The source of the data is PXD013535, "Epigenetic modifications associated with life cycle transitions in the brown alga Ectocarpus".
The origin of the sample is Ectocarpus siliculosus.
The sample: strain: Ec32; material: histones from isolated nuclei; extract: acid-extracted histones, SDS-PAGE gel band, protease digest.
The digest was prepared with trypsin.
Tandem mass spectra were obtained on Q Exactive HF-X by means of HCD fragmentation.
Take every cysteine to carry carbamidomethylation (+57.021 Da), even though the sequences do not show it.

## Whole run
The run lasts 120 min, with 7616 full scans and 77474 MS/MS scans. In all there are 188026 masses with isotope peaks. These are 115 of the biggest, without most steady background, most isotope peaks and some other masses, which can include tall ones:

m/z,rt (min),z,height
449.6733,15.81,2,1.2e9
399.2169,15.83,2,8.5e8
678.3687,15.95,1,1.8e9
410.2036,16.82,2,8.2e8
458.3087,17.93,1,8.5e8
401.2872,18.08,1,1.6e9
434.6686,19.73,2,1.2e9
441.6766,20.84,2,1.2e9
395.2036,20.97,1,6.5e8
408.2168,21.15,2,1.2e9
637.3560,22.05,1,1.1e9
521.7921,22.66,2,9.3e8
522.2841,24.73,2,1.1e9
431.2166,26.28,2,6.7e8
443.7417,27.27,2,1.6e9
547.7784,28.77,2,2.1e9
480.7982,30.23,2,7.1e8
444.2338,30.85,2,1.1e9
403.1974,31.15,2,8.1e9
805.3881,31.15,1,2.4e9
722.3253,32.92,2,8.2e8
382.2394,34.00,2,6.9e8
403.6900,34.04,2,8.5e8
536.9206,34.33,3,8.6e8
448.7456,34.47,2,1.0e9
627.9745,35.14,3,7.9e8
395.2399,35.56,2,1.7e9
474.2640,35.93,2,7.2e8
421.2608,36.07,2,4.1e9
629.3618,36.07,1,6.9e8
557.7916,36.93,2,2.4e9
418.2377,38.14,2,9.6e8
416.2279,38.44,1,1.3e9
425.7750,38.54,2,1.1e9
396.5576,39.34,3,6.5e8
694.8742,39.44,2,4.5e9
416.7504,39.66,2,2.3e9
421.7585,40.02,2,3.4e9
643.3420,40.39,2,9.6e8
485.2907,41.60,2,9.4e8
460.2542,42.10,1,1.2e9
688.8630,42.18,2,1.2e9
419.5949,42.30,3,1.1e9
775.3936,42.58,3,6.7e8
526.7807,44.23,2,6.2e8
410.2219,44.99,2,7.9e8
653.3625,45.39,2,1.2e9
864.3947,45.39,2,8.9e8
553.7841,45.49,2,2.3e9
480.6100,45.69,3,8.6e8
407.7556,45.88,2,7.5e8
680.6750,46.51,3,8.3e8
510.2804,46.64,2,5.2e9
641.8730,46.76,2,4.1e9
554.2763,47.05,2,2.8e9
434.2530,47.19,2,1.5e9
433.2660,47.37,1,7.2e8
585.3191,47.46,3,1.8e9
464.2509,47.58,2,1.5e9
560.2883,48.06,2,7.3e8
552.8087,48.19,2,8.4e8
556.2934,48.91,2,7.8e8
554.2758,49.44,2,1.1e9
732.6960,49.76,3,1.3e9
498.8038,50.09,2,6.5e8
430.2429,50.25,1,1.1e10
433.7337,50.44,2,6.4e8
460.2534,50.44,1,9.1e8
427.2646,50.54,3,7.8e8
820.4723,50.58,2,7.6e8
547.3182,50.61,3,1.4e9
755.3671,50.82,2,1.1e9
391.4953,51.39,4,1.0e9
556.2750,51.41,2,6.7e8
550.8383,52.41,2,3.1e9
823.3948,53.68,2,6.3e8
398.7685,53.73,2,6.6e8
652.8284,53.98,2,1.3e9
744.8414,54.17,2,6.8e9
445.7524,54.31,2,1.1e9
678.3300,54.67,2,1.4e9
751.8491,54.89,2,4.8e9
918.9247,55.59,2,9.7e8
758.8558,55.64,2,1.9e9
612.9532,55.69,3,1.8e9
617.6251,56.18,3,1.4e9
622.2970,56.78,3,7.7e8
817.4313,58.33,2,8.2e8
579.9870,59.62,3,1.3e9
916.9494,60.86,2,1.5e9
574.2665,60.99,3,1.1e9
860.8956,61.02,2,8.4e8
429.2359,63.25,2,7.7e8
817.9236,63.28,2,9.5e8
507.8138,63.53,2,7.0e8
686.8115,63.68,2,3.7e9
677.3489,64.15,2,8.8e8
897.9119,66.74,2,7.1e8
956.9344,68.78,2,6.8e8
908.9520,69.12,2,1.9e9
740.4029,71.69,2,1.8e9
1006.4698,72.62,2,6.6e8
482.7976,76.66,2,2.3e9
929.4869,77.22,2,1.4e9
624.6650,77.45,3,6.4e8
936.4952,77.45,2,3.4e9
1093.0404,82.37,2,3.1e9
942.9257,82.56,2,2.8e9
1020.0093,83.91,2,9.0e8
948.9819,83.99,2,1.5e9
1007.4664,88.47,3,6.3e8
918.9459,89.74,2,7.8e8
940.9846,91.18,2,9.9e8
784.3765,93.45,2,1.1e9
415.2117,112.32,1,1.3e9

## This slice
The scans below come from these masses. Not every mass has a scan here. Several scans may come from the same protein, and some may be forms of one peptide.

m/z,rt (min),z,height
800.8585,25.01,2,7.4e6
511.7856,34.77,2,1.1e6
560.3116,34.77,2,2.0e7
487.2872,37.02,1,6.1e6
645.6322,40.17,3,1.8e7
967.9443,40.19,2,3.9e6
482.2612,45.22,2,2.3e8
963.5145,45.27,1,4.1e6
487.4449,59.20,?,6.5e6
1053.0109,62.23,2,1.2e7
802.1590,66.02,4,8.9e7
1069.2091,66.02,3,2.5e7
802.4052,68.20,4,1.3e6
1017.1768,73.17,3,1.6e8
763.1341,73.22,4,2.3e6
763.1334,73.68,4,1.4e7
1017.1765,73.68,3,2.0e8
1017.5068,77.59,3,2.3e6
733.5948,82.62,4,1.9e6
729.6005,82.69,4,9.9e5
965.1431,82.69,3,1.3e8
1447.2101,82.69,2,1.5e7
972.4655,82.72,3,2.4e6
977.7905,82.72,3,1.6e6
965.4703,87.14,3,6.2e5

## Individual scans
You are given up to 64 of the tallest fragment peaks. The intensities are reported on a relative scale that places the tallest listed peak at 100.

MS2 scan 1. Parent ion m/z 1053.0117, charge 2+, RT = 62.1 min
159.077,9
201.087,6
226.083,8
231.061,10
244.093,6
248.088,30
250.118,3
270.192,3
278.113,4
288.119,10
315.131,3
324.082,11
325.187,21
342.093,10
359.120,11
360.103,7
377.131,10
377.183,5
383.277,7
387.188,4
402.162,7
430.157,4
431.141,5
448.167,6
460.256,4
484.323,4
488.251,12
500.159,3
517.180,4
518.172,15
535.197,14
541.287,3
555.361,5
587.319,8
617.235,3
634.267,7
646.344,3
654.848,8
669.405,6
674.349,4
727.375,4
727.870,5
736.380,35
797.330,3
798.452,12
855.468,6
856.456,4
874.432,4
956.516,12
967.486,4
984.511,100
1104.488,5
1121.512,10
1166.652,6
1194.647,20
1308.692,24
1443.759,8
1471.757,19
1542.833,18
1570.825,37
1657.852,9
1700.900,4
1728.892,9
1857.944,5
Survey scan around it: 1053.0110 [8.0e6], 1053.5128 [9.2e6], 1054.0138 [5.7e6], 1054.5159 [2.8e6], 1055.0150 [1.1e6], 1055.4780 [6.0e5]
Assignments: y2 = 248.088; y3 = 377.131; y4 = 448.167; y5 = 535.197; y6 = 634.267; y7 = 797.330; y10 = 1121.512; b2 = 270.192; b3 = 383.277; b4 = 484.323; b5 = 555.361; b6 = 669.405; b7 = 798.452; b8 = 855.468; b9 = 984.511; b10^2 = 541.287; b11 = 1194.647; b12 = 1308.692; b12^2 = 654.848; b13 = 1471.757; b13^2 = 736.380; b14 = 1570.825; b15 = 1657.852; b16 = 1728.892; b17 = 1857.944; y2-NH3 = 231.061; y3-H2O = 359.120; y3-NH3 = 360.103; y4-H2O = 430.157; y4-NH3 = 431.141; y5-NH3 = 518.172; y6-NH3 = 617.235; y10-NH3 = 1104.488; b9-NH3 = 967.486; b13-H2O^2 = 727.375; b13-NH3^2 = 727.870; a9 = 956.516; a11 = 1166.652; a13 = 1443.759; a14 = 1542.833; a16 = 1700.900; internal SA = 159.077; internal AE = 201.087; internal NE-H2O = 226.083; internal NE = 244.093; internal NY-CO = 250.118; internal NY = 278.113; internal SAE = 288.119; internal ANE = 315.131; internal PLN = 325.187; internal NYV = 377.183; internal VSAE = 387.188; internal SAEN = 402.162; internal PLNY = 488.251; internal PLNYV = 587.319; internal PLNYVS = 674.349
Best match: RILTANEGEPLNYVSAEND, confident
From: Alkaline phosphatase (Esi_0016_0048, D7FLI4)

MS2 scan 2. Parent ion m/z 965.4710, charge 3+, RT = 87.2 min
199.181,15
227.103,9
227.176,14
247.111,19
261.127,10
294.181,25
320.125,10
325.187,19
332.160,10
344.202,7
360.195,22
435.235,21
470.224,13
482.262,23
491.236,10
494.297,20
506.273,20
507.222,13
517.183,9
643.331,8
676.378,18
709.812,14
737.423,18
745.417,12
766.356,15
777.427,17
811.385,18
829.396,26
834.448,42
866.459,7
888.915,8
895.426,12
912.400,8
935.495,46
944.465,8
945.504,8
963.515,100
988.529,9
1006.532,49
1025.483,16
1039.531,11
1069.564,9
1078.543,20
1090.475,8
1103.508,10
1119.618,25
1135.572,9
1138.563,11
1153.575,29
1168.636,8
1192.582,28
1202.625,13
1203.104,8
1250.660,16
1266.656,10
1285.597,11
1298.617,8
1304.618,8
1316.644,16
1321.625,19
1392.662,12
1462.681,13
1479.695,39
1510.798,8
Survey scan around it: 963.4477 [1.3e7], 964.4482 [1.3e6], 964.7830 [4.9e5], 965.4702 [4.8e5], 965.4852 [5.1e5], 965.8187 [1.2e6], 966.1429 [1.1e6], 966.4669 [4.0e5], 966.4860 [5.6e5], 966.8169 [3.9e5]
Assignments: y2 = 294.181; y4 = 494.297; y7 = 737.423; y8 = 866.459; y9 = 963.515; y9^2 = 482.262; y10 = 1078.543; y11 = 1192.582; y12 = 1321.625; y13 = 1392.662; y14 = 1479.695; b2 = 227.176; b6 = 643.331; b8 = 829.396; b10 = 1039.531; b11 = 1153.575; b12 = 1316.644; y9-H2O = 945.504; y14-NH3 = 1462.681; b8-H2O = 811.385; b11-H2O = 1135.572; b12-H2O = 1298.617; a2 = 199.181; internal EP = 227.103; internal PLN = 325.187; internal PEGSV = 470.224
Best match: ILTAN(deam)EGEPLNYVSAENDPEGSVSIFK, fairly confident
From: Alkaline phosphatase (Esi_0016_0048, D7FLI4)

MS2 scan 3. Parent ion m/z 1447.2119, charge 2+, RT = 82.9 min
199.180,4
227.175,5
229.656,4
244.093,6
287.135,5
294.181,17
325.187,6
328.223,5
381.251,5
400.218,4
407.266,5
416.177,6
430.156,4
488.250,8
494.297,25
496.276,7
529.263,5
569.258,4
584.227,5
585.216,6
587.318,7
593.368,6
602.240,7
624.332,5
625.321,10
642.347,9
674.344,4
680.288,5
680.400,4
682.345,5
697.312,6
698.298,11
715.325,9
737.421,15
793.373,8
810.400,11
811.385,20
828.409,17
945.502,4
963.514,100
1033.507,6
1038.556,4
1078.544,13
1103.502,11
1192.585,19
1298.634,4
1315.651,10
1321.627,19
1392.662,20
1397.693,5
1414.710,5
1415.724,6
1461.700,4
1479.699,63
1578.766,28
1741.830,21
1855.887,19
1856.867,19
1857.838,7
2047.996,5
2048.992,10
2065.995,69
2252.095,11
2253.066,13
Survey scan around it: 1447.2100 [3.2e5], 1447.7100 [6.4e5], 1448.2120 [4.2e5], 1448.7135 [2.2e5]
Relative to scan 2, the neutral mass is about 0.98 Da lighter. The peaks in common include scan 2's y4, y7, y9, y10, y11, y12, y13 and y14. Moved by the same mass: scan 2's b6 to 642.347, b8 to 828.409, b10 to 1038.556, b12 to 1315.651.
Assignments: y2 = 294.181; y3 = 407.266; y4 = 494.297; y5 = 593.368; y6 = 680.400; y7 = 737.421; y9 = 963.514; y10 = 1078.544; y11 = 1192.585; y12 = 1321.627; y13 = 1392.662; y14 = 1479.699; y15 = 1578.766; y16 = 1741.830; y17 = 1855.887; y19 = 2065.995; y19^2 = 1033.507; b2 = 227.175; b3 = 328.223; b6 = 642.347; b8 = 828.409; b10 = 1038.556; b12 = 1315.651; b13 = 1414.710; y9-H2O = 945.502; y14-H2O = 1461.700; y19-H2O = 2047.996; y19-NH3 = 2048.992; b4-H2O = 381.251; b5-NH3 = 496.276; b6-H2O = 624.332; b6-NH3 = 625.321; b7-NH3 = 682.345; b8-H2O = 810.400; b8-NH3 = 811.385; b12-NH3 = 1298.634; b13-NH3 = 1397.693; a2 = 199.180; internal NE = 244.093; internal TAN = 287.135; internal PLN = 325.187; internal LTAN = 400.218; internal TANE = 416.177; internal NEGE = 430.156; internal PLNY = 488.250; internal PLNYV = 587.318; b13 M+1 = 1415.724
Best match: ILTANEGEPLNYVSAENDPEGSVSIFK, confident
From: Alkaline phosphatase (Esi_0016_0048, D7FLI4)

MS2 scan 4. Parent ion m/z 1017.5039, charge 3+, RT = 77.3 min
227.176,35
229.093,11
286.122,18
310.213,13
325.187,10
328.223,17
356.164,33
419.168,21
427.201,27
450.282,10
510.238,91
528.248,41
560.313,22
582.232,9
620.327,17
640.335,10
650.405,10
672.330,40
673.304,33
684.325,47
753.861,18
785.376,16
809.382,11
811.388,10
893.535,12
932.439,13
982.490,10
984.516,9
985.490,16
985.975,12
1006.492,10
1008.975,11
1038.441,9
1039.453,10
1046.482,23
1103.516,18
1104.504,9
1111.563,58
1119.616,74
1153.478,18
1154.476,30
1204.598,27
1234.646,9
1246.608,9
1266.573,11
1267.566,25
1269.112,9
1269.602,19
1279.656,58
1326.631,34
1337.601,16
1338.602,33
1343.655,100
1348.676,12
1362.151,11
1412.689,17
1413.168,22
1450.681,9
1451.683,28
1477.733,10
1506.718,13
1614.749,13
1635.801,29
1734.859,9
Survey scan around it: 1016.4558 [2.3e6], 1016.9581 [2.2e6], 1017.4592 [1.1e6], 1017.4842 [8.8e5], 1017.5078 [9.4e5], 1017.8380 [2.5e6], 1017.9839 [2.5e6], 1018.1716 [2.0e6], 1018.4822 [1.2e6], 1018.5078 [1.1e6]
Against scan 2, the neutral mass is about 156.10 Da heavier. The peaks in common include scan 2's b2. Shifted by that mass, divided by the ion's charge: scan 2's y2 to 450.282 (y3 here), y4 to 650.405 (y5 here), y7 to 893.535 (y8 here), y9 to 1119.616 (y10 here), y9^2 to 560.313 (y10^2 here).
Assignments: y3 = 450.282; y5 = 650.405; y8 = 893.535; y10 = 1119.616; y10^2 = 560.313; y11 = 1234.646; y12 = 1348.676; y13 = 1477.733; y15 = 1635.801; y16 = 1734.859; y18^2 = 1006.492; y20^2 = 1111.563; y22^2 = 1204.598; y23^2 = 1269.112; y24^2 = 1326.631; y25^2 = 1362.151; y26^2 = 1412.689; b2 = 227.176; b3 = 328.223; b3-H2O = 310.213; b8-H2O = 811.388; internal PLN = 325.187
Best match: ILTAN(deam)EGEPLNYVSAENDPEGSVSIFKR, fairly confident
From: Alkaline phosphatase (Esi_0016_0048, D7FLI4)

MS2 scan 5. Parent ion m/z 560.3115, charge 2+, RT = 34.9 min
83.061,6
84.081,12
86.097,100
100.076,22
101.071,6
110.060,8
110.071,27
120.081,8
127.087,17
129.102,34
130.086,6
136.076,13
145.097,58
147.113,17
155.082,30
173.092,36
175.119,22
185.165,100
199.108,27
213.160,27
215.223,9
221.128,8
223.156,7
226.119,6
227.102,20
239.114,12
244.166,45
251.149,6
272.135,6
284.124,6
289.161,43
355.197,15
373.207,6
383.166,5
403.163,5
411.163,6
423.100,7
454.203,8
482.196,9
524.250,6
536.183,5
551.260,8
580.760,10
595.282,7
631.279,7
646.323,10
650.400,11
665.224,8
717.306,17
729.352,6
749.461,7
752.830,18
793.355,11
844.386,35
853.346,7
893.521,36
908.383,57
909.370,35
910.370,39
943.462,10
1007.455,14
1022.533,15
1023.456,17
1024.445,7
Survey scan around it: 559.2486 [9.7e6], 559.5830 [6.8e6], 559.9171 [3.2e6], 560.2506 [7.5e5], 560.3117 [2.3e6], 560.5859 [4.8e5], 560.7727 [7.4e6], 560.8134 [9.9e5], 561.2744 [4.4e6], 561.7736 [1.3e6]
Assignments: y1 = 175.119; y5 = 650.400; y6 = 749.461; y8 = 893.521; b2 = 227.102; b3 = 284.124; a2 = 199.108; imm. K-NH3 = 84.081; imm. L/I = 86.097; imm. F = 120.081
Best match: PEGSVSIFKR, leaning
From: Alkaline phosphatase (Esi_0016_0048, D7FLI4), if the peptide is right

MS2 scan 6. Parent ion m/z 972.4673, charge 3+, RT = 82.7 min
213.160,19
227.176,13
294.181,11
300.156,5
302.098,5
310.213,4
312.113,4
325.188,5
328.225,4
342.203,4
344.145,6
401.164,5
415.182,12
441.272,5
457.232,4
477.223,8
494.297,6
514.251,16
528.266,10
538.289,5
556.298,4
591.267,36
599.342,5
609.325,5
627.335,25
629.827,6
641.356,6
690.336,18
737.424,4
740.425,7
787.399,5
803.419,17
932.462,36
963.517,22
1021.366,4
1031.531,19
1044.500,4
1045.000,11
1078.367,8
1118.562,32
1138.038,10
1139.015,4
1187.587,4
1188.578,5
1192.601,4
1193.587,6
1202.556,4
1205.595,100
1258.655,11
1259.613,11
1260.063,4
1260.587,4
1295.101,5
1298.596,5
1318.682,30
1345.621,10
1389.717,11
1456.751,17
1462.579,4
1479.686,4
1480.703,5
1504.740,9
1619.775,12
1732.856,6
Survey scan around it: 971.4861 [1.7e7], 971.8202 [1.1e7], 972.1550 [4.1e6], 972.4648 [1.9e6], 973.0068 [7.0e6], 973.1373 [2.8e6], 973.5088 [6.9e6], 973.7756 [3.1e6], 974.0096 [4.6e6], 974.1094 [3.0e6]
Assignments: y2 = 294.181; y4 = 494.297; y7 = 737.424; y9 = 963.517; y11 = 1192.601; y14 = 1479.686; b2 = 227.176; b3 = 328.225; b3-H2O = 310.213
Best match: ILTANEGEPLNYVSAENDPEGSVSIFK plus a sodium ion in place of a proton (+21.982 Da), site not determined, tentative
From: Alkaline phosphatase (Esi_0016_0048, D7FLI4), if the peptide is right

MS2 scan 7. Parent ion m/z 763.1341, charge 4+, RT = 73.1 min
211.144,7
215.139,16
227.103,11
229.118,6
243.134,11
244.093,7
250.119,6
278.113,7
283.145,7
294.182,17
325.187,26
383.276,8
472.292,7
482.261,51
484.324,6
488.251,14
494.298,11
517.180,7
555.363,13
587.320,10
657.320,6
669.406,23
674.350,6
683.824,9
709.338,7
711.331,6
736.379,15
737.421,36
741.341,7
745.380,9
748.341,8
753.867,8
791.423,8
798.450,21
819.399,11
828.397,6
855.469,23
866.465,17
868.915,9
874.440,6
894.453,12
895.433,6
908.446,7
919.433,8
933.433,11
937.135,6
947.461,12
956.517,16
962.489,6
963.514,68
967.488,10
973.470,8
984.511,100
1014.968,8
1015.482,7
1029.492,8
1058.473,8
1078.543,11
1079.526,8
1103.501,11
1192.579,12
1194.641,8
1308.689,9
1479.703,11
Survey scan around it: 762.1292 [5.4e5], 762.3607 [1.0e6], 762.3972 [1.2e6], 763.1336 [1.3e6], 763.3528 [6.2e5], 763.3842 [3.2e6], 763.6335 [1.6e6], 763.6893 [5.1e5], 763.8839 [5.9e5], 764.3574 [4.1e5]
Against scan 3, the neutral mass is about 156.10 Da heavier. Recurring here: scan 3's y2, y4, y7, y9, y10, y11 and y14. Moved by the same mass: that scan's b2 to 383.276 (b3 here), b3 to 484.324 (b4 here), b6 to 798.450 (b7 here), b8 to 984.511 (b9 here), b10 to 1194.641 (b11 here).
Assignments: y2 = 294.182; y4 = 494.298; y7 = 737.421; y8 = 866.465; y9 = 963.514; y9^2 = 482.261; y10 = 1078.543; y11 = 1192.579; y14 = 1479.703; b3 = 383.276; b4 = 484.324; b5 = 555.363; b6 = 669.406; b7 = 798.450; b8 = 855.469; b9 = 984.511; b11 = 1194.641; b12 = 1308.689; b13^2 = 736.379; y17-H2O^2 = 919.433; b9-NH3 = 967.488; a9 = 956.517; internal PL = 211.144; internal LT = 215.139; internal EP = 227.103; internal NE = 244.093; internal NY-CO = 250.119; internal NY = 278.113; internal PLN = 325.187; internal PLNY = 488.251; internal PLNYV = 587.320; internal PLNYVS = 674.350
Best match: RILTANEGEPLNYVSAENDPEGSVSIFK, confident
From: Alkaline phosphatase (Esi_0016_0048, D7FLI4)

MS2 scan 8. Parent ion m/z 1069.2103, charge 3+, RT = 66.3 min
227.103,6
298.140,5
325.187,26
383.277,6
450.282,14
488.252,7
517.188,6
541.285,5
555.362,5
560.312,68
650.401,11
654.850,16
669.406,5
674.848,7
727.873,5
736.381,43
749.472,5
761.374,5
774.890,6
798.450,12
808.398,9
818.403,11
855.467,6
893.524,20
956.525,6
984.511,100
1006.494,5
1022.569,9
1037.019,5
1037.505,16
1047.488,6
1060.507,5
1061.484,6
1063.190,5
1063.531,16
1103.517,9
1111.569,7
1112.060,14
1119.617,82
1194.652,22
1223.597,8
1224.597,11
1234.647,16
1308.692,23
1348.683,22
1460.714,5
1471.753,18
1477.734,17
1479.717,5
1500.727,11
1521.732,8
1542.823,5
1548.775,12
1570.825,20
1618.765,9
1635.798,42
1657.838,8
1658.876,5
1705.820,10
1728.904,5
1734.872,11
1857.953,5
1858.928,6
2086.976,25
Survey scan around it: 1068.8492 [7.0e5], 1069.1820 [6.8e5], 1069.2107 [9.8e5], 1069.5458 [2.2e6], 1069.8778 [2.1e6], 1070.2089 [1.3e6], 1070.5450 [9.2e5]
Against scan 7, this peptide measures about 156.10 Da heavier. Shared peaks include scan 7's b5, b6, b7, b8, b9, b11, b12 and b13^2. Shifted by that mass: scan 7's y2 to 450.282 (y3 here), y4 to 650.401 (y5 here), y7 to 893.524 (y8 here), y8 to 1022.569 (y9 here), y9 to 1119.617 (y10 here).
Assignments: y3 = 450.282; y5 = 650.401; y6 = 749.472; y8 = 893.524; y9 = 1022.569; y10 = 1119.617; y10^2 = 560.312; y11 = 1234.647; y12 = 1348.683; y12^2 = 674.848; y13 = 1477.734; y14 = 1548.775; y14^2 = 774.890; y15 = 1635.798; y15^2 = 818.403; y16 = 1734.872; y18^2 = 1006.494; y20^2 = 1111.569; b3 = 383.277; b5 = 555.362; b6 = 669.406; b7 = 798.450; b8 = 855.467; b9 = 984.511; b10^2 = 541.285; b11 = 1194.652; b12 = 1308.692; b12^2 = 654.850; b13 = 1471.753; b13^2 = 736.381; b14 = 1570.825; b16 = 1728.904; b17 = 1857.953; y13-NH3 = 1460.714; y15-NH3 = 1618.765; b13-NH3^2 = 727.873; a14 = 1542.823; precursor-NH3^3 = 1063.531; internal EP = 227.103; internal PLN = 325.187; internal PLNY = 488.252
Best match: RILTANEGEPLNYVSAENDPEGSVSIFKR, confident
From: Alkaline phosphatase (Esi_0016_0048, D7FLI4)

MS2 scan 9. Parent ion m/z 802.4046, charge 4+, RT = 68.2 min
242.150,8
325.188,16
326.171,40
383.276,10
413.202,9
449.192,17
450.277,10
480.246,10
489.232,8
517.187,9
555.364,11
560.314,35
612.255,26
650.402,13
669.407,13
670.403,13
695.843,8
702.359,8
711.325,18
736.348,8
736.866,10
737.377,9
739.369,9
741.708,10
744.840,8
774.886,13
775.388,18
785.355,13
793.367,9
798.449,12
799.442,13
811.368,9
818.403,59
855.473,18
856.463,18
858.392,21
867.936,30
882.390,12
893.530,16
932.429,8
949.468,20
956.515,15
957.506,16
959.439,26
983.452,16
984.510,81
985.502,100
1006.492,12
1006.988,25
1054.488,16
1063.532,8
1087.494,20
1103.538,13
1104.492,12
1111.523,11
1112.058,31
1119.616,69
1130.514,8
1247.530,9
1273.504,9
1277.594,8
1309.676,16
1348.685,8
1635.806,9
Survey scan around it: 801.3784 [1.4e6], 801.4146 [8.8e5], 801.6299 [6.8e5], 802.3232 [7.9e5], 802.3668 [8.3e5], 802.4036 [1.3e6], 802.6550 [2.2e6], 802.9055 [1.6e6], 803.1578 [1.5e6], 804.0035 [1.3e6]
Compared with scan 8, this peptide measures about 0.98 Da heavier. Recurring here: that scan's y5, y8, y10, y10^2, y12, y14^2, y15 and y15^2. Moved by the same mass, divided by the ion's charge: scan 8's b12 to 1309.676, b13^2 to 736.866, y18^2 to 1006.988, y20^2 to 1112.058.
Assignments: y3 = 450.277; y5 = 650.402; y8 = 893.530; y10 = 1119.616; y10^2 = 560.314; y12 = 1348.685; y13^2 = 739.369; y14^2 = 774.886; y15 = 1635.806; y15^2 = 818.403; y16^2 = 867.936; y17^2 = 949.468; y18^2 = 1006.988; y19^2 = 1063.532; y20^2 = 1112.058; y20^3 = 741.708; b3 = 383.276; b5 = 555.364; b6 = 669.407; b7 = 798.449; b8 = 855.473; b9 = 984.510; b12 = 1309.676; b13^2 = 736.866; y20-NH3^2 = 1103.538; a9 = 956.515; internal PLN(deam) = 326.171; internal PLN(deam)Y = 489.232; y14^2 M+1 = 775.388
Best match: RILTANEGEPLN(deam)YVSAENDPEGSVSIFKR, fairly confident
From: Alkaline phosphatase (Esi_0016_0048, D7FLI4)

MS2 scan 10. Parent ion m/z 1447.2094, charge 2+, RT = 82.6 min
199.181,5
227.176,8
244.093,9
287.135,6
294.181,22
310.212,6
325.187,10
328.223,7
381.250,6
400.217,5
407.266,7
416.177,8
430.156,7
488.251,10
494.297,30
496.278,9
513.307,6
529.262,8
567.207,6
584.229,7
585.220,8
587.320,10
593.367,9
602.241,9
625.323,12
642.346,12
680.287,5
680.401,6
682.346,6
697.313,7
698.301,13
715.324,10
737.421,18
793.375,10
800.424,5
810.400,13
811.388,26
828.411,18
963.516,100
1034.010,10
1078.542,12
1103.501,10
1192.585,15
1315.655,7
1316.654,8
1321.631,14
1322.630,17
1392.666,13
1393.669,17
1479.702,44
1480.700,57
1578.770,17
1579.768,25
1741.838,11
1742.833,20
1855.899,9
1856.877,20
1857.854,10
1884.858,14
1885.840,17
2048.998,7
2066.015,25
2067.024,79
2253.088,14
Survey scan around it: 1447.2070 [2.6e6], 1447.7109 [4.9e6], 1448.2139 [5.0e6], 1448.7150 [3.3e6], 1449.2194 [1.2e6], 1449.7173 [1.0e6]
Same precursor as scan 3 and at about the same time. The peaks in common include scan 3's y10, y11, y12, y13, y14, y15, y16 and y19.
Assignments: y2 = 294.181; y3 = 407.266; y4 = 494.297; y5 = 593.367; y6 = 680.401; y7 = 737.421; y9 = 963.516; y10 = 1078.542; y11 = 1192.585; y12 = 1321.631; y13 = 1392.666; y14 = 1479.702; y15 = 1578.770; y16 = 1741.838; y19 = 2066.015; b2 = 227.176; b3 = 328.223; b5 = 513.307; b6 = 642.346; b8 = 828.411; b12 = 1315.655; y19-NH3 = 2048.998; b3-H2O = 310.212; b4-H2O = 381.250; b5-NH3 = 496.278; b6-NH3 = 625.323; b7-NH3 = 682.346; b8-H2O = 810.400; b8-NH3 = 811.388; a2 = 199.181; internal NE = 244.093; internal TAN = 287.135; internal PLN = 325.187; internal LTAN = 400.217; internal TANE = 416.177; internal NEGE = 430.156; internal PLNY = 488.251; internal PLNYV = 587.320; b12 M+1 = 1316.654; y12 M+1 = 1322.630; y13 M+1 = 1393.669; y14 M+1 = 1480.700; y15 M+1 = 1579.768; y16 M+1 = 1742.833
Best match: ILTANEGEPLNYVSAENDPEGSVSIFK, confident
From: Alkaline phosphatase (Esi_0016_0048, D7FLI4)

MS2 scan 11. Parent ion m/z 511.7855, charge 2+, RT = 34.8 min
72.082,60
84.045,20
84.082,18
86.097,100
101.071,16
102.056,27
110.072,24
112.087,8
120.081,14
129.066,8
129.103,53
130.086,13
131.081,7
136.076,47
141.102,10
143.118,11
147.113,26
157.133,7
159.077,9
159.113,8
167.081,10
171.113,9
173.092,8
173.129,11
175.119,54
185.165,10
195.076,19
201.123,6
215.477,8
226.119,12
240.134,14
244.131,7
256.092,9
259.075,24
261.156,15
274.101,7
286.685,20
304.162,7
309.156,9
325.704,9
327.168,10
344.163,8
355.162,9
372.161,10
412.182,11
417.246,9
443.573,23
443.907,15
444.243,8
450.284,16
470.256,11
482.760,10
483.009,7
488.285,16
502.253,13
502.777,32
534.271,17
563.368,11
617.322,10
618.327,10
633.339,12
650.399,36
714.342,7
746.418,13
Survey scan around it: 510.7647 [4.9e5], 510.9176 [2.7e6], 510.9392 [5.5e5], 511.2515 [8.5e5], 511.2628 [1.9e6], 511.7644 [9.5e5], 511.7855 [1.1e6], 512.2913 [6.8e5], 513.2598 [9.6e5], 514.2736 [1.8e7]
Assignments: y1 = 175.119; y3 = 450.284; y4 = 563.368; y5 = 650.399; y5^2 = 325.704; b3 = 274.101; b3-H2O = 256.092; b4-H2O = 355.162; a1 = 102.056; a2 = 159.077; precursor-H2O^2 = 502.777; internal GSV-H2O = 226.119; internal GSV = 244.131; imm. V = 72.082; imm. E-H2O = 84.045; imm. K-NH3 = 84.082; imm. L/I = 86.097; imm. R-NH3 = 112.087; imm. F = 120.081
Best match: EGSVSIFKR, confident
From: Alkaline phosphatase (Esi_0016_0048, D7FLI4)

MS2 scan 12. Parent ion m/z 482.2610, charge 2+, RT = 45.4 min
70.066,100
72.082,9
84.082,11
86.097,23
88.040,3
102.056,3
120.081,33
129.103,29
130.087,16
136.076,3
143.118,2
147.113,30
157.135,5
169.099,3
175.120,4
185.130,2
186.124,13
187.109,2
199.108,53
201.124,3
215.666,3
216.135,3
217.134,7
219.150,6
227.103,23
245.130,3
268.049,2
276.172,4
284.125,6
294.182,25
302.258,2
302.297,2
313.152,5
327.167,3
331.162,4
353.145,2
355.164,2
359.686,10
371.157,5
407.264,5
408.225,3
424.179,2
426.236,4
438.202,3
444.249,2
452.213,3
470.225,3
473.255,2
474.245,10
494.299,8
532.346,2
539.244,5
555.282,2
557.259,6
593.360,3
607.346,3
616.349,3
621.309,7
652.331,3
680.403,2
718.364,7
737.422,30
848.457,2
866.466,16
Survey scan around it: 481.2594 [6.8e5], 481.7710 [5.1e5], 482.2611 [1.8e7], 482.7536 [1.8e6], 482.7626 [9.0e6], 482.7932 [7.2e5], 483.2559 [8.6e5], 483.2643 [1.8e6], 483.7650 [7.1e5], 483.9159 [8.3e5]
Against scan 10, this peptide measures about 1929.90 Da lighter. The peaks in common include scan 10's y2, y3, y4, y6 and y7.
Assignments: y1 = 147.113; y2 = 294.182; y3 = 407.264; y4 = 494.299; y6 = 680.403; y7 = 737.422; y8 = 866.466; b2 = 227.103; b3 = 284.125; b4 = 371.157; b5 = 470.225; b6 = 557.259; y1-H2O = 129.103; y1-NH3 = 130.087; y2-H2O = 276.172; y8-H2O = 848.457; b4-H2O = 353.145; b5-H2O = 452.213; b6-H2O = 539.244; b7-H2O = 652.331; a2 = 199.108; precursor-H2O^2 = 473.255; internal SV-H2O = 169.099; internal SV = 187.109; internal SI = 201.124; internal GSVS = 331.162; imm. P = 70.066; imm. V = 72.082; imm. K-NH3 = 84.082; imm. L/I = 86.097; imm. E = 102.056; imm. F = 120.081
Best match: PEGSVSIFK, confident
From: Alkaline phosphatase (Esi_0016_0048, D7FLI4)

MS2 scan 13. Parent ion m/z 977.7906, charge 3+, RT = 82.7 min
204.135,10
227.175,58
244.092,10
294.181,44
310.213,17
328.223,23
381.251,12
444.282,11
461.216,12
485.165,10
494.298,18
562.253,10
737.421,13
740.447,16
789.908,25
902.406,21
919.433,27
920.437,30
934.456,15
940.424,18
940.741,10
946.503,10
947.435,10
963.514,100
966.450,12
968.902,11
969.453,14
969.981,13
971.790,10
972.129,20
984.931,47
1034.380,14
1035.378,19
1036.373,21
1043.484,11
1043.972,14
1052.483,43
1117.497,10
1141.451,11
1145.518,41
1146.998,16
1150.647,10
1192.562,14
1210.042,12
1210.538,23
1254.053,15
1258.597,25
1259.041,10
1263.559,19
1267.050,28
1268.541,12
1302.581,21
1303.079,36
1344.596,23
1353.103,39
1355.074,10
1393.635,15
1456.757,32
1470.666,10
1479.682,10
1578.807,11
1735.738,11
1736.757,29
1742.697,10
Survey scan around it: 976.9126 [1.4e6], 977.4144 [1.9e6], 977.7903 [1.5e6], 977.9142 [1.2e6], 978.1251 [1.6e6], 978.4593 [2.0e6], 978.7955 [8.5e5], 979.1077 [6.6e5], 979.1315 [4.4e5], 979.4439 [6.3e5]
Assignments: y2 = 294.181; y3^2 = 204.135; y4 = 494.298; y7 = 737.421; y9 = 963.514; y11 = 1192.562; y14 = 1479.682; y21^2 = 1145.518; y22^2 = 1210.042; y23^2 = 1267.050; y24^2 = 1302.581; y25^2 = 1353.103; y25^3 = 902.406; b2 = 227.175; b3 = 328.223; y9-NH3 = 946.503; y17-H2O^2 = 919.433; y25-NH3^2 = 1344.596; b3-H2O = 310.213; b4-H2O = 381.251; precursor-H2O^3 = 971.790; precursor-NH3^3 = 972.129; internal NE = 244.092; y22^2 M+1 = 1210.538; y24^2 M+1 = 1303.079
Best match: ILTANEGEPLNYVSAENDPEGSVSIFK and a calcium ion in place of two protons (+37.947 Da), position not fixed by the fragments, tentative
From: Alkaline phosphatase (Esi_0016_0048, D7FLI4), if the peptide is right

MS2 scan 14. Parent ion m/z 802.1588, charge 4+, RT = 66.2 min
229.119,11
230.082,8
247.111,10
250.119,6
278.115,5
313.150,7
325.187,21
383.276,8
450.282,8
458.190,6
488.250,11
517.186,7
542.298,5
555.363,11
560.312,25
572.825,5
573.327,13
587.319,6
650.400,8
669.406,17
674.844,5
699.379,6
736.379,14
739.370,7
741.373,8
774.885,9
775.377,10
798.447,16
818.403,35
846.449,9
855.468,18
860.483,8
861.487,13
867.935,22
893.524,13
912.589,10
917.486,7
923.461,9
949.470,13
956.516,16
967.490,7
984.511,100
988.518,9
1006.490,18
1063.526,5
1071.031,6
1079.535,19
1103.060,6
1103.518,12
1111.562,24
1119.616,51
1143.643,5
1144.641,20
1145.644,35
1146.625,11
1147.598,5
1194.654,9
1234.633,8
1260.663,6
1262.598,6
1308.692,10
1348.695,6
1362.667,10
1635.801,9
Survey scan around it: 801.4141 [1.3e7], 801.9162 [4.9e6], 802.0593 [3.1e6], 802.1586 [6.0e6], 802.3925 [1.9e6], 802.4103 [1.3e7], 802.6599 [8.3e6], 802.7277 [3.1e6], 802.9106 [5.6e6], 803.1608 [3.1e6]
The same neutral mass as scan 8, in a different charge state and at about the same time. Shared peaks include that scan's y11, y12, y12^2, y14^2, y15, y15^2, y18^2 and y20^2.
Assignments: y3 = 450.282; y5 = 650.400; y8 = 893.524; y10 = 1119.616; y10^2 = 560.312; y11 = 1234.633; y12 = 1348.695; y12^2 = 674.844; y13^2 = 739.370; y14^2 = 774.885; y15 = 1635.801; y15^2 = 818.403; y16^2 = 867.935; y17^2 = 949.470; y18^2 = 1006.490; y20^2 = 1111.562; y20^3 = 741.373; b3 = 383.276; b5 = 555.363; b6 = 669.406; b7 = 798.447; b8 = 855.468; b9 = 984.511; b11 = 1194.654; b12 = 1308.692; b13^2 = 736.379; b9-NH3 = 967.490; a9 = 956.516; internal NY-CO = 250.119; internal NY = 278.115; internal PLN = 325.187; internal PLNY = 488.250; internal PLNYV = 587.319
Best match: RILTANEGEPLNYVSAENDPEGSVSIFKR, confident
From: Alkaline phosphatase (Esi_0016_0048, D7FLI4)

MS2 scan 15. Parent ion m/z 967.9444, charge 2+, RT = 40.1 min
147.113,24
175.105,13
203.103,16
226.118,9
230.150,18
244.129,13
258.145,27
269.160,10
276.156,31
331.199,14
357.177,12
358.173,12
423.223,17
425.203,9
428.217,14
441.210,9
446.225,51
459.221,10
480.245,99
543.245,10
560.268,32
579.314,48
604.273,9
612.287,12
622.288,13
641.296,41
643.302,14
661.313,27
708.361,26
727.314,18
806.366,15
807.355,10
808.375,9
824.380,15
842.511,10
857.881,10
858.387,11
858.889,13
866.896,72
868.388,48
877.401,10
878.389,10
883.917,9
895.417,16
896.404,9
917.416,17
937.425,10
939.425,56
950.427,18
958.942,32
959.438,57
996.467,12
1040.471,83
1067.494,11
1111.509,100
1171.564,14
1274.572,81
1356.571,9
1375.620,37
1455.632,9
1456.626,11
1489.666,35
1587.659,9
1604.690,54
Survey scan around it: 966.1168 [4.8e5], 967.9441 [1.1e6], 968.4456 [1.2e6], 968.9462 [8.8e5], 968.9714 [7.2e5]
Assignments: y1 = 147.113; y2 = 276.156; y3 = 423.223; y4 = 480.245; y5 = 579.314; y6 = 708.361; y7 = 868.388; y8 = 939.425; y9 = 1040.471; y10 = 1111.509; y11 = 1274.572; y12 = 1375.620; y13 = 1489.666; y14 = 1604.690; y15^2 = 866.896; y16^2 = 917.416; b2 = 203.103; b3 = 331.199; b4 = 446.225; b5 = 560.268; b6 = 661.313; b7 = 824.380; b8 = 895.417; b9 = 996.467; b10 = 1067.494; b12 = 1356.571; b13 = 1455.632; y2-H2O = 258.145; y14-NH3 = 1587.659; y15-NH3^2 = 858.387; b4-H2O = 428.217; b5-NH3 = 543.245; b6-H2O = 643.302; b7-H2O = 806.366; b7-NH3 = 807.355; b8-H2O = 877.401; b8-NH3 = 878.389; precursor-H2O^2 = 958.942; precursor-NH3^2 = 959.438; internal TK = 230.150; internal KD = 244.129; internal KDN = 358.173; internal TKDN = 459.221; y15-NH3^2 M+1 = 858.889; b13 M+1 = 1456.626
Best match: TTKDNTYATACEVGFEK, confident
From: Alkaline phosphatase (Esi_0016_0048, D7FLI4)

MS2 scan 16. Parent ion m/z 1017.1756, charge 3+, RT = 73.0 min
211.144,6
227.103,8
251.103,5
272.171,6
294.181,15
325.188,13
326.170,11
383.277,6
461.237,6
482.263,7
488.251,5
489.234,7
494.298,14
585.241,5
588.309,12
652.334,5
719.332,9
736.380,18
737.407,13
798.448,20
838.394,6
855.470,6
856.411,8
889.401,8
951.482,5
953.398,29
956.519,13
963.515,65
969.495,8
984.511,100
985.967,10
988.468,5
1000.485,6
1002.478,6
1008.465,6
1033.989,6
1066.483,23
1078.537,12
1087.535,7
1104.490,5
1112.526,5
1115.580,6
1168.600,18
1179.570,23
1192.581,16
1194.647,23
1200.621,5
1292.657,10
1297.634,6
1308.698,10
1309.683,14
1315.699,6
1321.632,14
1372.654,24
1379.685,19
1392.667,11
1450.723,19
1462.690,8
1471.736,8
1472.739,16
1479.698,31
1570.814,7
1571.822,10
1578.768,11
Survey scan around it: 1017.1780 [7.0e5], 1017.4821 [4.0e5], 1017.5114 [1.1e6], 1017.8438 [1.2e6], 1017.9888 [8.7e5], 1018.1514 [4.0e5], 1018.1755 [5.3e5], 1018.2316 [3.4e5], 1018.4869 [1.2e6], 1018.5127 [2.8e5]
Same neutral mass as scan 7, in a different charge state and at about the same time. Shared peaks include that scan's b13^2, y2, y4, y9, y9^2, y10, y11 and y14.
Assignments: y2 = 294.181; y4 = 494.298; y9 = 963.515; y9^2 = 482.263; y10 = 1078.537; y11 = 1192.581; y12 = 1321.632; y13 = 1392.667; y14 = 1479.698; y15 = 1578.768; b3 = 383.277; b7 = 798.448; b8 = 855.470; b9 = 984.511; b11 = 1194.647; b12 = 1308.698; b13^2 = 736.380; b14 = 1570.814; a9 = 956.519; internal PL = 211.144; internal EP = 227.103; internal PLN = 325.188; internal PLNY = 488.251; b14 M+1 = 1571.822
Best match: RILTANEGEPLNYVSAENDPEGSVSIFK, confident
From: Alkaline phosphatase (Esi_0016_0048, D7FLI4)
Apparently also in the isolation window: GDSPEVASLLISM(ox)GADTEAR, charge 2, m/z 1017.99; its peaks: y7 = 719.332; b9 = 856.411; y9 = 953.398; b10 = 969.495; y10 = 1066.483; y11 = 1179.570; y12 = 1292.657; y13 = 1379.685; y14 = 1450.723

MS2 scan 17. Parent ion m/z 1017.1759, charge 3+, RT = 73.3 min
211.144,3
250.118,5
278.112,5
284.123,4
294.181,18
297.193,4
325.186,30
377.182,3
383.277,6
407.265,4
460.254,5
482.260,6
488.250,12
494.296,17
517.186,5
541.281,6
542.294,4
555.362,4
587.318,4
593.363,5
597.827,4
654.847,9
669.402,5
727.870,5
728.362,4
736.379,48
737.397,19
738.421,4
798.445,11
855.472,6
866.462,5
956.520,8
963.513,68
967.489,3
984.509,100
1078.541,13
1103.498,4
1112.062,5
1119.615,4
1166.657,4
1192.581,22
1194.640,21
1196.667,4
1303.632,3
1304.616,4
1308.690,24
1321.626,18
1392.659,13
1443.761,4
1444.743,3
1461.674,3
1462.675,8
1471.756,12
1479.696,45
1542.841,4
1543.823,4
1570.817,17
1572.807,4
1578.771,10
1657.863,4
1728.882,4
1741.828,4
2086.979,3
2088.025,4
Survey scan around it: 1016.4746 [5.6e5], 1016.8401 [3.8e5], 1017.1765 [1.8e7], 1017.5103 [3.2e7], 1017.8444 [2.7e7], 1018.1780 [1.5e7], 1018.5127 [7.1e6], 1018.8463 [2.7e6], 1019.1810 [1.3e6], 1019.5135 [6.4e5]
Same precursor as scan 16 and at about the same time. The peaks in common include scan 16's y9, y9^2, y10, y11, y12, y13, y14 and y15.
Assignments: y2 = 294.181; y3 = 407.265; y4 = 494.296; y5 = 593.363; y8 = 866.462; y9 = 963.513; y9^2 = 482.260; y10 = 1078.541; y11 = 1192.581; y12 = 1321.626; y13 = 1392.659; y14 = 1479.696; y15 = 1578.771; y16 = 1741.828; b3 = 383.277; b5 = 555.362; b6 = 669.402; b7 = 798.445; b8 = 855.472; b9 = 984.509; b10^2 = 541.281; b11 = 1194.640; b11^2 = 597.827; b12 = 1308.690; b12^2 = 654.847; b13 = 1471.756; b13^2 = 736.379; b14 = 1570.817; b15 = 1657.863; b16 = 1728.882; y14-H2O = 1461.674; y14-NH3 = 1462.675; b9-NH3 = 967.489; b13-NH3^2 = 727.870; a9 = 956.520; a11 = 1166.657; a13 = 1443.761; internal PL = 211.144; internal NY-CO = 250.118; internal NY = 278.112; internal GEP = 284.123; internal PLN = 325.186; internal NYV = 377.182; internal PLNY = 488.250; internal PLNYV = 587.318
Best match: RILTANEGEPLNYVSAENDPEGSVSIFK, confident
From: Alkaline phosphatase (Esi_0016_0048, D7FLI4)

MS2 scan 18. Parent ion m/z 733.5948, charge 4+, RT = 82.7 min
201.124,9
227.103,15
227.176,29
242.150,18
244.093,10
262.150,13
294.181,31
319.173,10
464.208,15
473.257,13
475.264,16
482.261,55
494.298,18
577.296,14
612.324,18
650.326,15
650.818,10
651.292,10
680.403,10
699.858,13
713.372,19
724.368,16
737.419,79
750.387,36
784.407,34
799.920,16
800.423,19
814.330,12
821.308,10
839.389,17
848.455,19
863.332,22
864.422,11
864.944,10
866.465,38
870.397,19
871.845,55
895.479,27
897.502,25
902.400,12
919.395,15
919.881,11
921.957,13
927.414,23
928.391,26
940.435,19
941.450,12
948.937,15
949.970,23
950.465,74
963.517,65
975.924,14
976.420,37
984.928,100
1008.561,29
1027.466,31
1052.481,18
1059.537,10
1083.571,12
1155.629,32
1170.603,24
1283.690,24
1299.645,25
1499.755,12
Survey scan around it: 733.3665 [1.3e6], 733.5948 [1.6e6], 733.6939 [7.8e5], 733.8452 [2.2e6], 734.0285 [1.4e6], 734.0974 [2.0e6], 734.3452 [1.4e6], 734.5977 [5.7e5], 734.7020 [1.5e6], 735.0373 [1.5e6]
Assignments: y2 = 294.181; y4 = 494.298; y6 = 680.403; y7 = 737.419; y8 = 866.465; y9 = 963.517; y9^2 = 482.261; y19^2 = 1052.481; b2 = 227.176; y8-H2O = 848.455; y9-H2O^2 = 473.257
Best match: ILTANEGEPLNYVSAENDPEGSVSIFK with a calcium ion in place of two protons (+37.947 Da); the site is not settled, tentative
From: Alkaline phosphatase (Esi_0016_0048, D7FLI4), if the peptide is right

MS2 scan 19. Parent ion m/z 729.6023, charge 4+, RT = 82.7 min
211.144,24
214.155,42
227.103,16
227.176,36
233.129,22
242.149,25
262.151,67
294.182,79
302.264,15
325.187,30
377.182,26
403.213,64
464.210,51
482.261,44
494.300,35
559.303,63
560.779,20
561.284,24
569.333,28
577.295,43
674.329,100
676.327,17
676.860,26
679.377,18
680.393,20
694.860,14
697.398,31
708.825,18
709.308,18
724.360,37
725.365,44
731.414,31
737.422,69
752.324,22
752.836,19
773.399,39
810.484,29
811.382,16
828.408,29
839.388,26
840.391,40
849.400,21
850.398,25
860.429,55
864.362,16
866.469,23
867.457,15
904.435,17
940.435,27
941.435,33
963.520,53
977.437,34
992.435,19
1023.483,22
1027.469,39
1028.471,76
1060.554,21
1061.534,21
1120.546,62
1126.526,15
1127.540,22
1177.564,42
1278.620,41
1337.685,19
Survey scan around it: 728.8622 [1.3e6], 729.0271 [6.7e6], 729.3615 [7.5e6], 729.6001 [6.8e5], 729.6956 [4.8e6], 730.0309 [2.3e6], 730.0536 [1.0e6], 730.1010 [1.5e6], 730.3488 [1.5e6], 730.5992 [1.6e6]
Assignments: y2 = 294.182; y4 = 494.300; y6 = 680.393; y7 = 737.422; y8 = 866.469; y9 = 963.520; y9^2 = 482.261; y21^2 = 1126.526; b2 = 227.176; b8 = 850.398; y10-NH3 = 1061.534
Best match: ILTANEGEPLNYVSAENDPEGSVSIFK plus a sodium ion in place of a proton (+21.982 Da), site not determined, tentative
From: Alkaline phosphatase (Esi_0016_0048, D7FLI4), if the peptide is right

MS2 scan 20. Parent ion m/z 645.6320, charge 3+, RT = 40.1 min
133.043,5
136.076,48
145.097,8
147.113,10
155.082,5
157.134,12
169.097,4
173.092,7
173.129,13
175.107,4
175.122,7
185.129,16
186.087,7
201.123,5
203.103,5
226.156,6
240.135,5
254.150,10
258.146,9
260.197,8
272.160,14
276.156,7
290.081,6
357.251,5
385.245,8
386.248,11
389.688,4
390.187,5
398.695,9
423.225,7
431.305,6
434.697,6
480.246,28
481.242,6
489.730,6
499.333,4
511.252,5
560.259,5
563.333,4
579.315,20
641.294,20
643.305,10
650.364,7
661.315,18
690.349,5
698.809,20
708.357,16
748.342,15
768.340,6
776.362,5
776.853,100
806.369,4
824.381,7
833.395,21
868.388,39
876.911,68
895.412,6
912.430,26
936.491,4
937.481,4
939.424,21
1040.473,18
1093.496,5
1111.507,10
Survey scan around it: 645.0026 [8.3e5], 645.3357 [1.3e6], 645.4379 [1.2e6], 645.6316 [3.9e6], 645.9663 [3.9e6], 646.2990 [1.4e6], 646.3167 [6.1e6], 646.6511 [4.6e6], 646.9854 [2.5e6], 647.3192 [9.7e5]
Same neutral mass as scan 15, at another charge and at about the same time. The peaks in common include scan 15's y3, y4, y5, y6, y7, y8, y9 and y10.
Assignments: y1 = 147.113; y2 = 276.156; y3 = 423.225; y4 = 480.246; y5 = 579.315; y6 = 708.357; y7 = 868.388; y7^2 = 434.697; y8 = 939.424; y9 = 1040.473; y10 = 1111.507; b2 = 203.103; b6 = 661.315; b7 = 824.381; b8 = 895.412; y2-H2O = 258.146; y6-H2O = 690.349; y10-H2O = 1093.496; b6-H2O = 643.305; b7-H2O = 806.369; b9-H2O^2 = 489.730; a2 = 175.107; imm. C(cam) = 133.043; imm. Y = 136.076
Best match: TTKDNTYATACEVGFEK, confident
From: Alkaline phosphatase (Esi_0016_0048, D7FLI4)

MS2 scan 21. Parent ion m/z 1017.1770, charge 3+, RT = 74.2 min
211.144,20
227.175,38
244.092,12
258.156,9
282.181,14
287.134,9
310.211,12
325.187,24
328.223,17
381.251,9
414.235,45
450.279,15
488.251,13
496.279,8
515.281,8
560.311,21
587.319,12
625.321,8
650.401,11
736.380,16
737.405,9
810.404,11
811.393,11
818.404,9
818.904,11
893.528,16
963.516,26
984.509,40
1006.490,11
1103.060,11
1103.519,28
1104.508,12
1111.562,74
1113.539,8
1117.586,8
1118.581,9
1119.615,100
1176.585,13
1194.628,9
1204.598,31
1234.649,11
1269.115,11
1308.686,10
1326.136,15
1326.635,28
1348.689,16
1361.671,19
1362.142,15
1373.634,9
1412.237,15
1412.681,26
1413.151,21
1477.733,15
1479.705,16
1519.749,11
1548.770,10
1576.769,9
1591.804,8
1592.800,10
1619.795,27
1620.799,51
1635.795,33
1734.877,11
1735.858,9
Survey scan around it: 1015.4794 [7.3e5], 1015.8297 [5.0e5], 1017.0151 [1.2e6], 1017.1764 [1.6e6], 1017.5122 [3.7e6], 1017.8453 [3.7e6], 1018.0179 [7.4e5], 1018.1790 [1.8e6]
Against scan 4, the neutral mass is about 0.98 Da lighter. Shared peaks include that scan's y12, y13, y15, y16, y18^2, y20^2, y22^2 and y23^2. Shifted by that mass, divided by the ion's charge: that scan's y24^2 to 1326.136, y25^2 to 1361.671.
Assignments: y3 = 450.279; y5 = 650.401; y8 = 893.528; y10 = 1119.615; y10^2 = 560.311; y11 = 1234.649; y12 = 1348.689; y13 = 1477.733; y14 = 1548.770; y15 = 1635.795; y15^2 = 818.404; y16 = 1734.877; y18^2 = 1006.490; y20^2 = 1111.562; y22^2 = 1204.598; y23^2 = 1269.115; y24^2 = 1326.136; y25^2 = 1361.671; b2 = 227.175; b3 = 328.223; y20-NH3^2 = 1103.060; b3-H2O = 310.211; b4-H2O = 381.251; b5-NH3 = 496.279; b6-NH3 = 625.321; b8-H2O = 810.404; b8-NH3 = 811.393; internal PL = 211.144; internal NE = 244.092; internal TAN = 287.134; internal PLN = 325.187; internal PLNY = 488.251; internal PLNYV = 587.319; y15^2 M+1 = 818.904; y24^2 M+1 = 1326.635
Best match: ILTANEGEPLNYVSAENDPEGSVSIFKR, confident
From: Alkaline phosphatase (Esi_0016_0048, D7FLI4)

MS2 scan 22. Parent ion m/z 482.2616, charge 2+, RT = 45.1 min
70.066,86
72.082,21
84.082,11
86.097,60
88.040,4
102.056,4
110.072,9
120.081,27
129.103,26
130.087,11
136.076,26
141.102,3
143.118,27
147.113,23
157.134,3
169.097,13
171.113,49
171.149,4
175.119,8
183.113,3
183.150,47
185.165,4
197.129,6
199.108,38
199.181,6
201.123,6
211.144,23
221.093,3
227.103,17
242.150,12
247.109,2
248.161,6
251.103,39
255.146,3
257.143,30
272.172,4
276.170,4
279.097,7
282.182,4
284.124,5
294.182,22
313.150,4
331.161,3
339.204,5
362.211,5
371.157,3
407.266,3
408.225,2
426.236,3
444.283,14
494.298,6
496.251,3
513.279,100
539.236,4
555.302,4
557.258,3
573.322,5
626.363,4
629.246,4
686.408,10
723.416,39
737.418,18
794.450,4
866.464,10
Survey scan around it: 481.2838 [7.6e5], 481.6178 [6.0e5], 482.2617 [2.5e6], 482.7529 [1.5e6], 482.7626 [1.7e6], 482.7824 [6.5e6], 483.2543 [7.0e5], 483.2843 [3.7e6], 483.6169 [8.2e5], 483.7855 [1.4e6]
The same precursor as scan 12 and at about the same time. Shared peaks include that scan's b4, b6, y1, y2, y3, y4, y7 and y8.
Assignments: y1 = 147.113; y2 = 294.182; y3 = 407.266; y4 = 494.298; y7 = 737.418; y8 = 866.464; b2 = 227.103; b3 = 284.124; b4 = 371.157; b6 = 557.258; y1-H2O = 129.103; y1-NH3 = 130.087; y2-H2O = 276.170; a2 = 199.108; internal GSVS = 331.161; imm. P = 70.066; imm. V = 72.082; imm. K-NH3 = 84.082; imm. L/I = 86.097; imm. E = 102.056; imm. F = 120.081
Best match: PEGSVSIFK, confident
From: Alkaline phosphatase (Esi_0016_0048, D7FLI4)

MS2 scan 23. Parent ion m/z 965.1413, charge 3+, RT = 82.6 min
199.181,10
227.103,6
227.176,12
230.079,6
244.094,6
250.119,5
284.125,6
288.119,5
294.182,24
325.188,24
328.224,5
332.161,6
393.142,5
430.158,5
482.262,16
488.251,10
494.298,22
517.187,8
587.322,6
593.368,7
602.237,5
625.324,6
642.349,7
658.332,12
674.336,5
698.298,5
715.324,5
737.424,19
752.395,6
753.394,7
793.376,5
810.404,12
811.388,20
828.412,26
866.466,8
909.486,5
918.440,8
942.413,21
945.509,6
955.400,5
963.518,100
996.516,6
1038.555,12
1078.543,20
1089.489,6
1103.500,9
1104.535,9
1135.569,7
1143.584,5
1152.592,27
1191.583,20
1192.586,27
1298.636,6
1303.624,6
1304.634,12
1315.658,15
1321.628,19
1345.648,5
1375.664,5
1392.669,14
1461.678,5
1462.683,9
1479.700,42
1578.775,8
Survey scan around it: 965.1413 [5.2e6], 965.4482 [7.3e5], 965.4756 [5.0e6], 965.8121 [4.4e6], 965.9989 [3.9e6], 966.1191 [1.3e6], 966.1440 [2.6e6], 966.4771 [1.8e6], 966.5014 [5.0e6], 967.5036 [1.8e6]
The same neutral mass as scan 10, in a different charge state and at about the same time. The peaks in common include that scan's y7, y9, y10, y11, y12, y13, y14 and y15.
Assignments: y2 = 294.182; y4 = 494.298; y5 = 593.368; y7 = 737.424; y8 = 866.466; y9 = 963.518; y9^2 = 482.262; y10 = 1078.543; y11 = 1192.586; y12 = 1321.628; y13 = 1392.669; y14 = 1479.700; y15 = 1578.775; b2 = 227.176; b3 = 328.224; b6 = 642.349; b8 = 828.412; b10 = 1038.555; b11 = 1152.592; b12 = 1315.658; y9-H2O = 945.509; y12-H2O = 1303.624; y14-H2O = 1461.678; y14-NH3 = 1462.683; b6-NH3 = 625.324; b8-H2O = 810.404; b8-NH3 = 811.388; b11-NH3 = 1135.569; b12-NH3 = 1298.636; a2 = 199.181; internal EP = 227.103; internal ND = 230.079; internal NE = 244.094; internal GEP = 284.125; internal SAE = 288.119; internal PLN = 325.188; internal NEGE = 430.158; internal PLNY = 488.251; internal PLNYV = 587.322
Best match: ILTANEGEPLNYVSAENDPEGSVSIFK, confident
From: Alkaline phosphatase (Esi_0016_0048, D7FLI4)

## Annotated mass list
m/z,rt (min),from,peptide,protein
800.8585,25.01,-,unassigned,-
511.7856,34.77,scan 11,EGSVSIFKR,Alkaline phosphatase (D7FLI4)
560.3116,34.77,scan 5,PEGSVSIFKR (uncertain),"Alkaline phosphatase (D7FLI4), if the peptide is right"
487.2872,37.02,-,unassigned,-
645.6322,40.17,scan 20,TTKDNTYATACEVGFEK,Alkaline phosphatase (D7FLI4)
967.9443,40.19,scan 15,TTKDNTYATACEVGFEK,Alkaline phosphatase (D7FLI4)
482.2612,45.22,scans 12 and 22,PEGSVSIFK,Alkaline phosphatase (D7FLI4)
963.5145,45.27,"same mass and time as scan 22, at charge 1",PEGSVSIFK,Alkaline phosphatase (D7FLI4)
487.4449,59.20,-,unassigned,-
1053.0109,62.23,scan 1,RILTANEGEPLNYVSAEND,Alkaline phosphatase (D7FLI4)
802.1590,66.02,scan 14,RILTANEGEPLNYVSAENDPEGSVSIFKR,Alkaline phosphatase (D7FLI4)
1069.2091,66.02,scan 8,RILTANEGEPLNYVSAENDPEGSVSIFKR,Alkaline phosphatase (D7FLI4)
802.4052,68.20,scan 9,RILTANEGEPLN(deam)YVSAENDPEGSVSIFKR,Alkaline phosphatase (D7FLI4)
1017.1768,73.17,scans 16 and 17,RILTANEGEPLNYVSAENDPEGSVSIFK,Alkaline phosphatase (D7FLI4)
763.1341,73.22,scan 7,RILTANEGEPLNYVSAENDPEGSVSIFK,Alkaline phosphatase (D7FLI4)
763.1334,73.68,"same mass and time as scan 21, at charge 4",ILTANEGEPLNYVSAENDPEGSVSIFKR,Alkaline phosphatase (D7FLI4)
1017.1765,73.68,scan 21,ILTANEGEPLNYVSAENDPEGSVSIFKR,Alkaline phosphatase (D7FLI4)
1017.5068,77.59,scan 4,ILTAN(deam)EGEPLNYVSAENDPEGSVSIFKR,Alkaline phosphatase (D7FLI4)
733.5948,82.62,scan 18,ILTANEGEPLNYVSAENDPEGSVSIFK with a calcium ion in place of two protons (+37.947 Da) (unlocalised) (only a guess),"Alkaline phosphatase (D7FLI4), if the peptide is right"
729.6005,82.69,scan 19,ILTANEGEPLNYVSAENDPEGSVSIFK with a sodium ion in place of a proton (+21.982 Da); the site is not settled (only a guess),"Alkaline phosphatase (D7FLI4), if the peptide is right"
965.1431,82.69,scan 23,ILTANEGEPLNYVSAENDPEGSVSIFK,Alkaline phosphatase (D7FLI4)
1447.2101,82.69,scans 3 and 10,ILTANEGEPLNYVSAENDPEGSVSIFK,Alkaline phosphatase (D7FLI4)
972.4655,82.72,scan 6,"ILTANEGEPLNYVSAENDPEGSVSIFK and a sodium ion in place of a proton (+21.982 Da), position not fixed by the fragments (only a guess)","Alkaline phosphatase (D7FLI4), if the peptide is right"
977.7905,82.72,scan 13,ILTANEGEPLNYVSAENDPEGSVSIFK with a calcium ion in place of two protons (+37.947 Da); the site is not settled (only a guess),"Alkaline phosphatase (D7FLI4), if the peptide is right"
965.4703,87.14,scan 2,ILTAN(deam)EGEPLNYVSAENDPEGSVSIFK,Alkaline phosphatase (D7FLI4)

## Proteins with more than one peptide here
- Scans 1, 2, 3, 4, 7, 8, 9, 10, 11, 12, 14, 15, 16, 17, 20, 21, 22 and 23: 8 peptides of Alkaline phosphatase (Esi_0016_0048, D7FLI4). These scans cover residues 128-173 of its 503 residues. Scans 5, 6, 13, 18 and 19 may belong here too.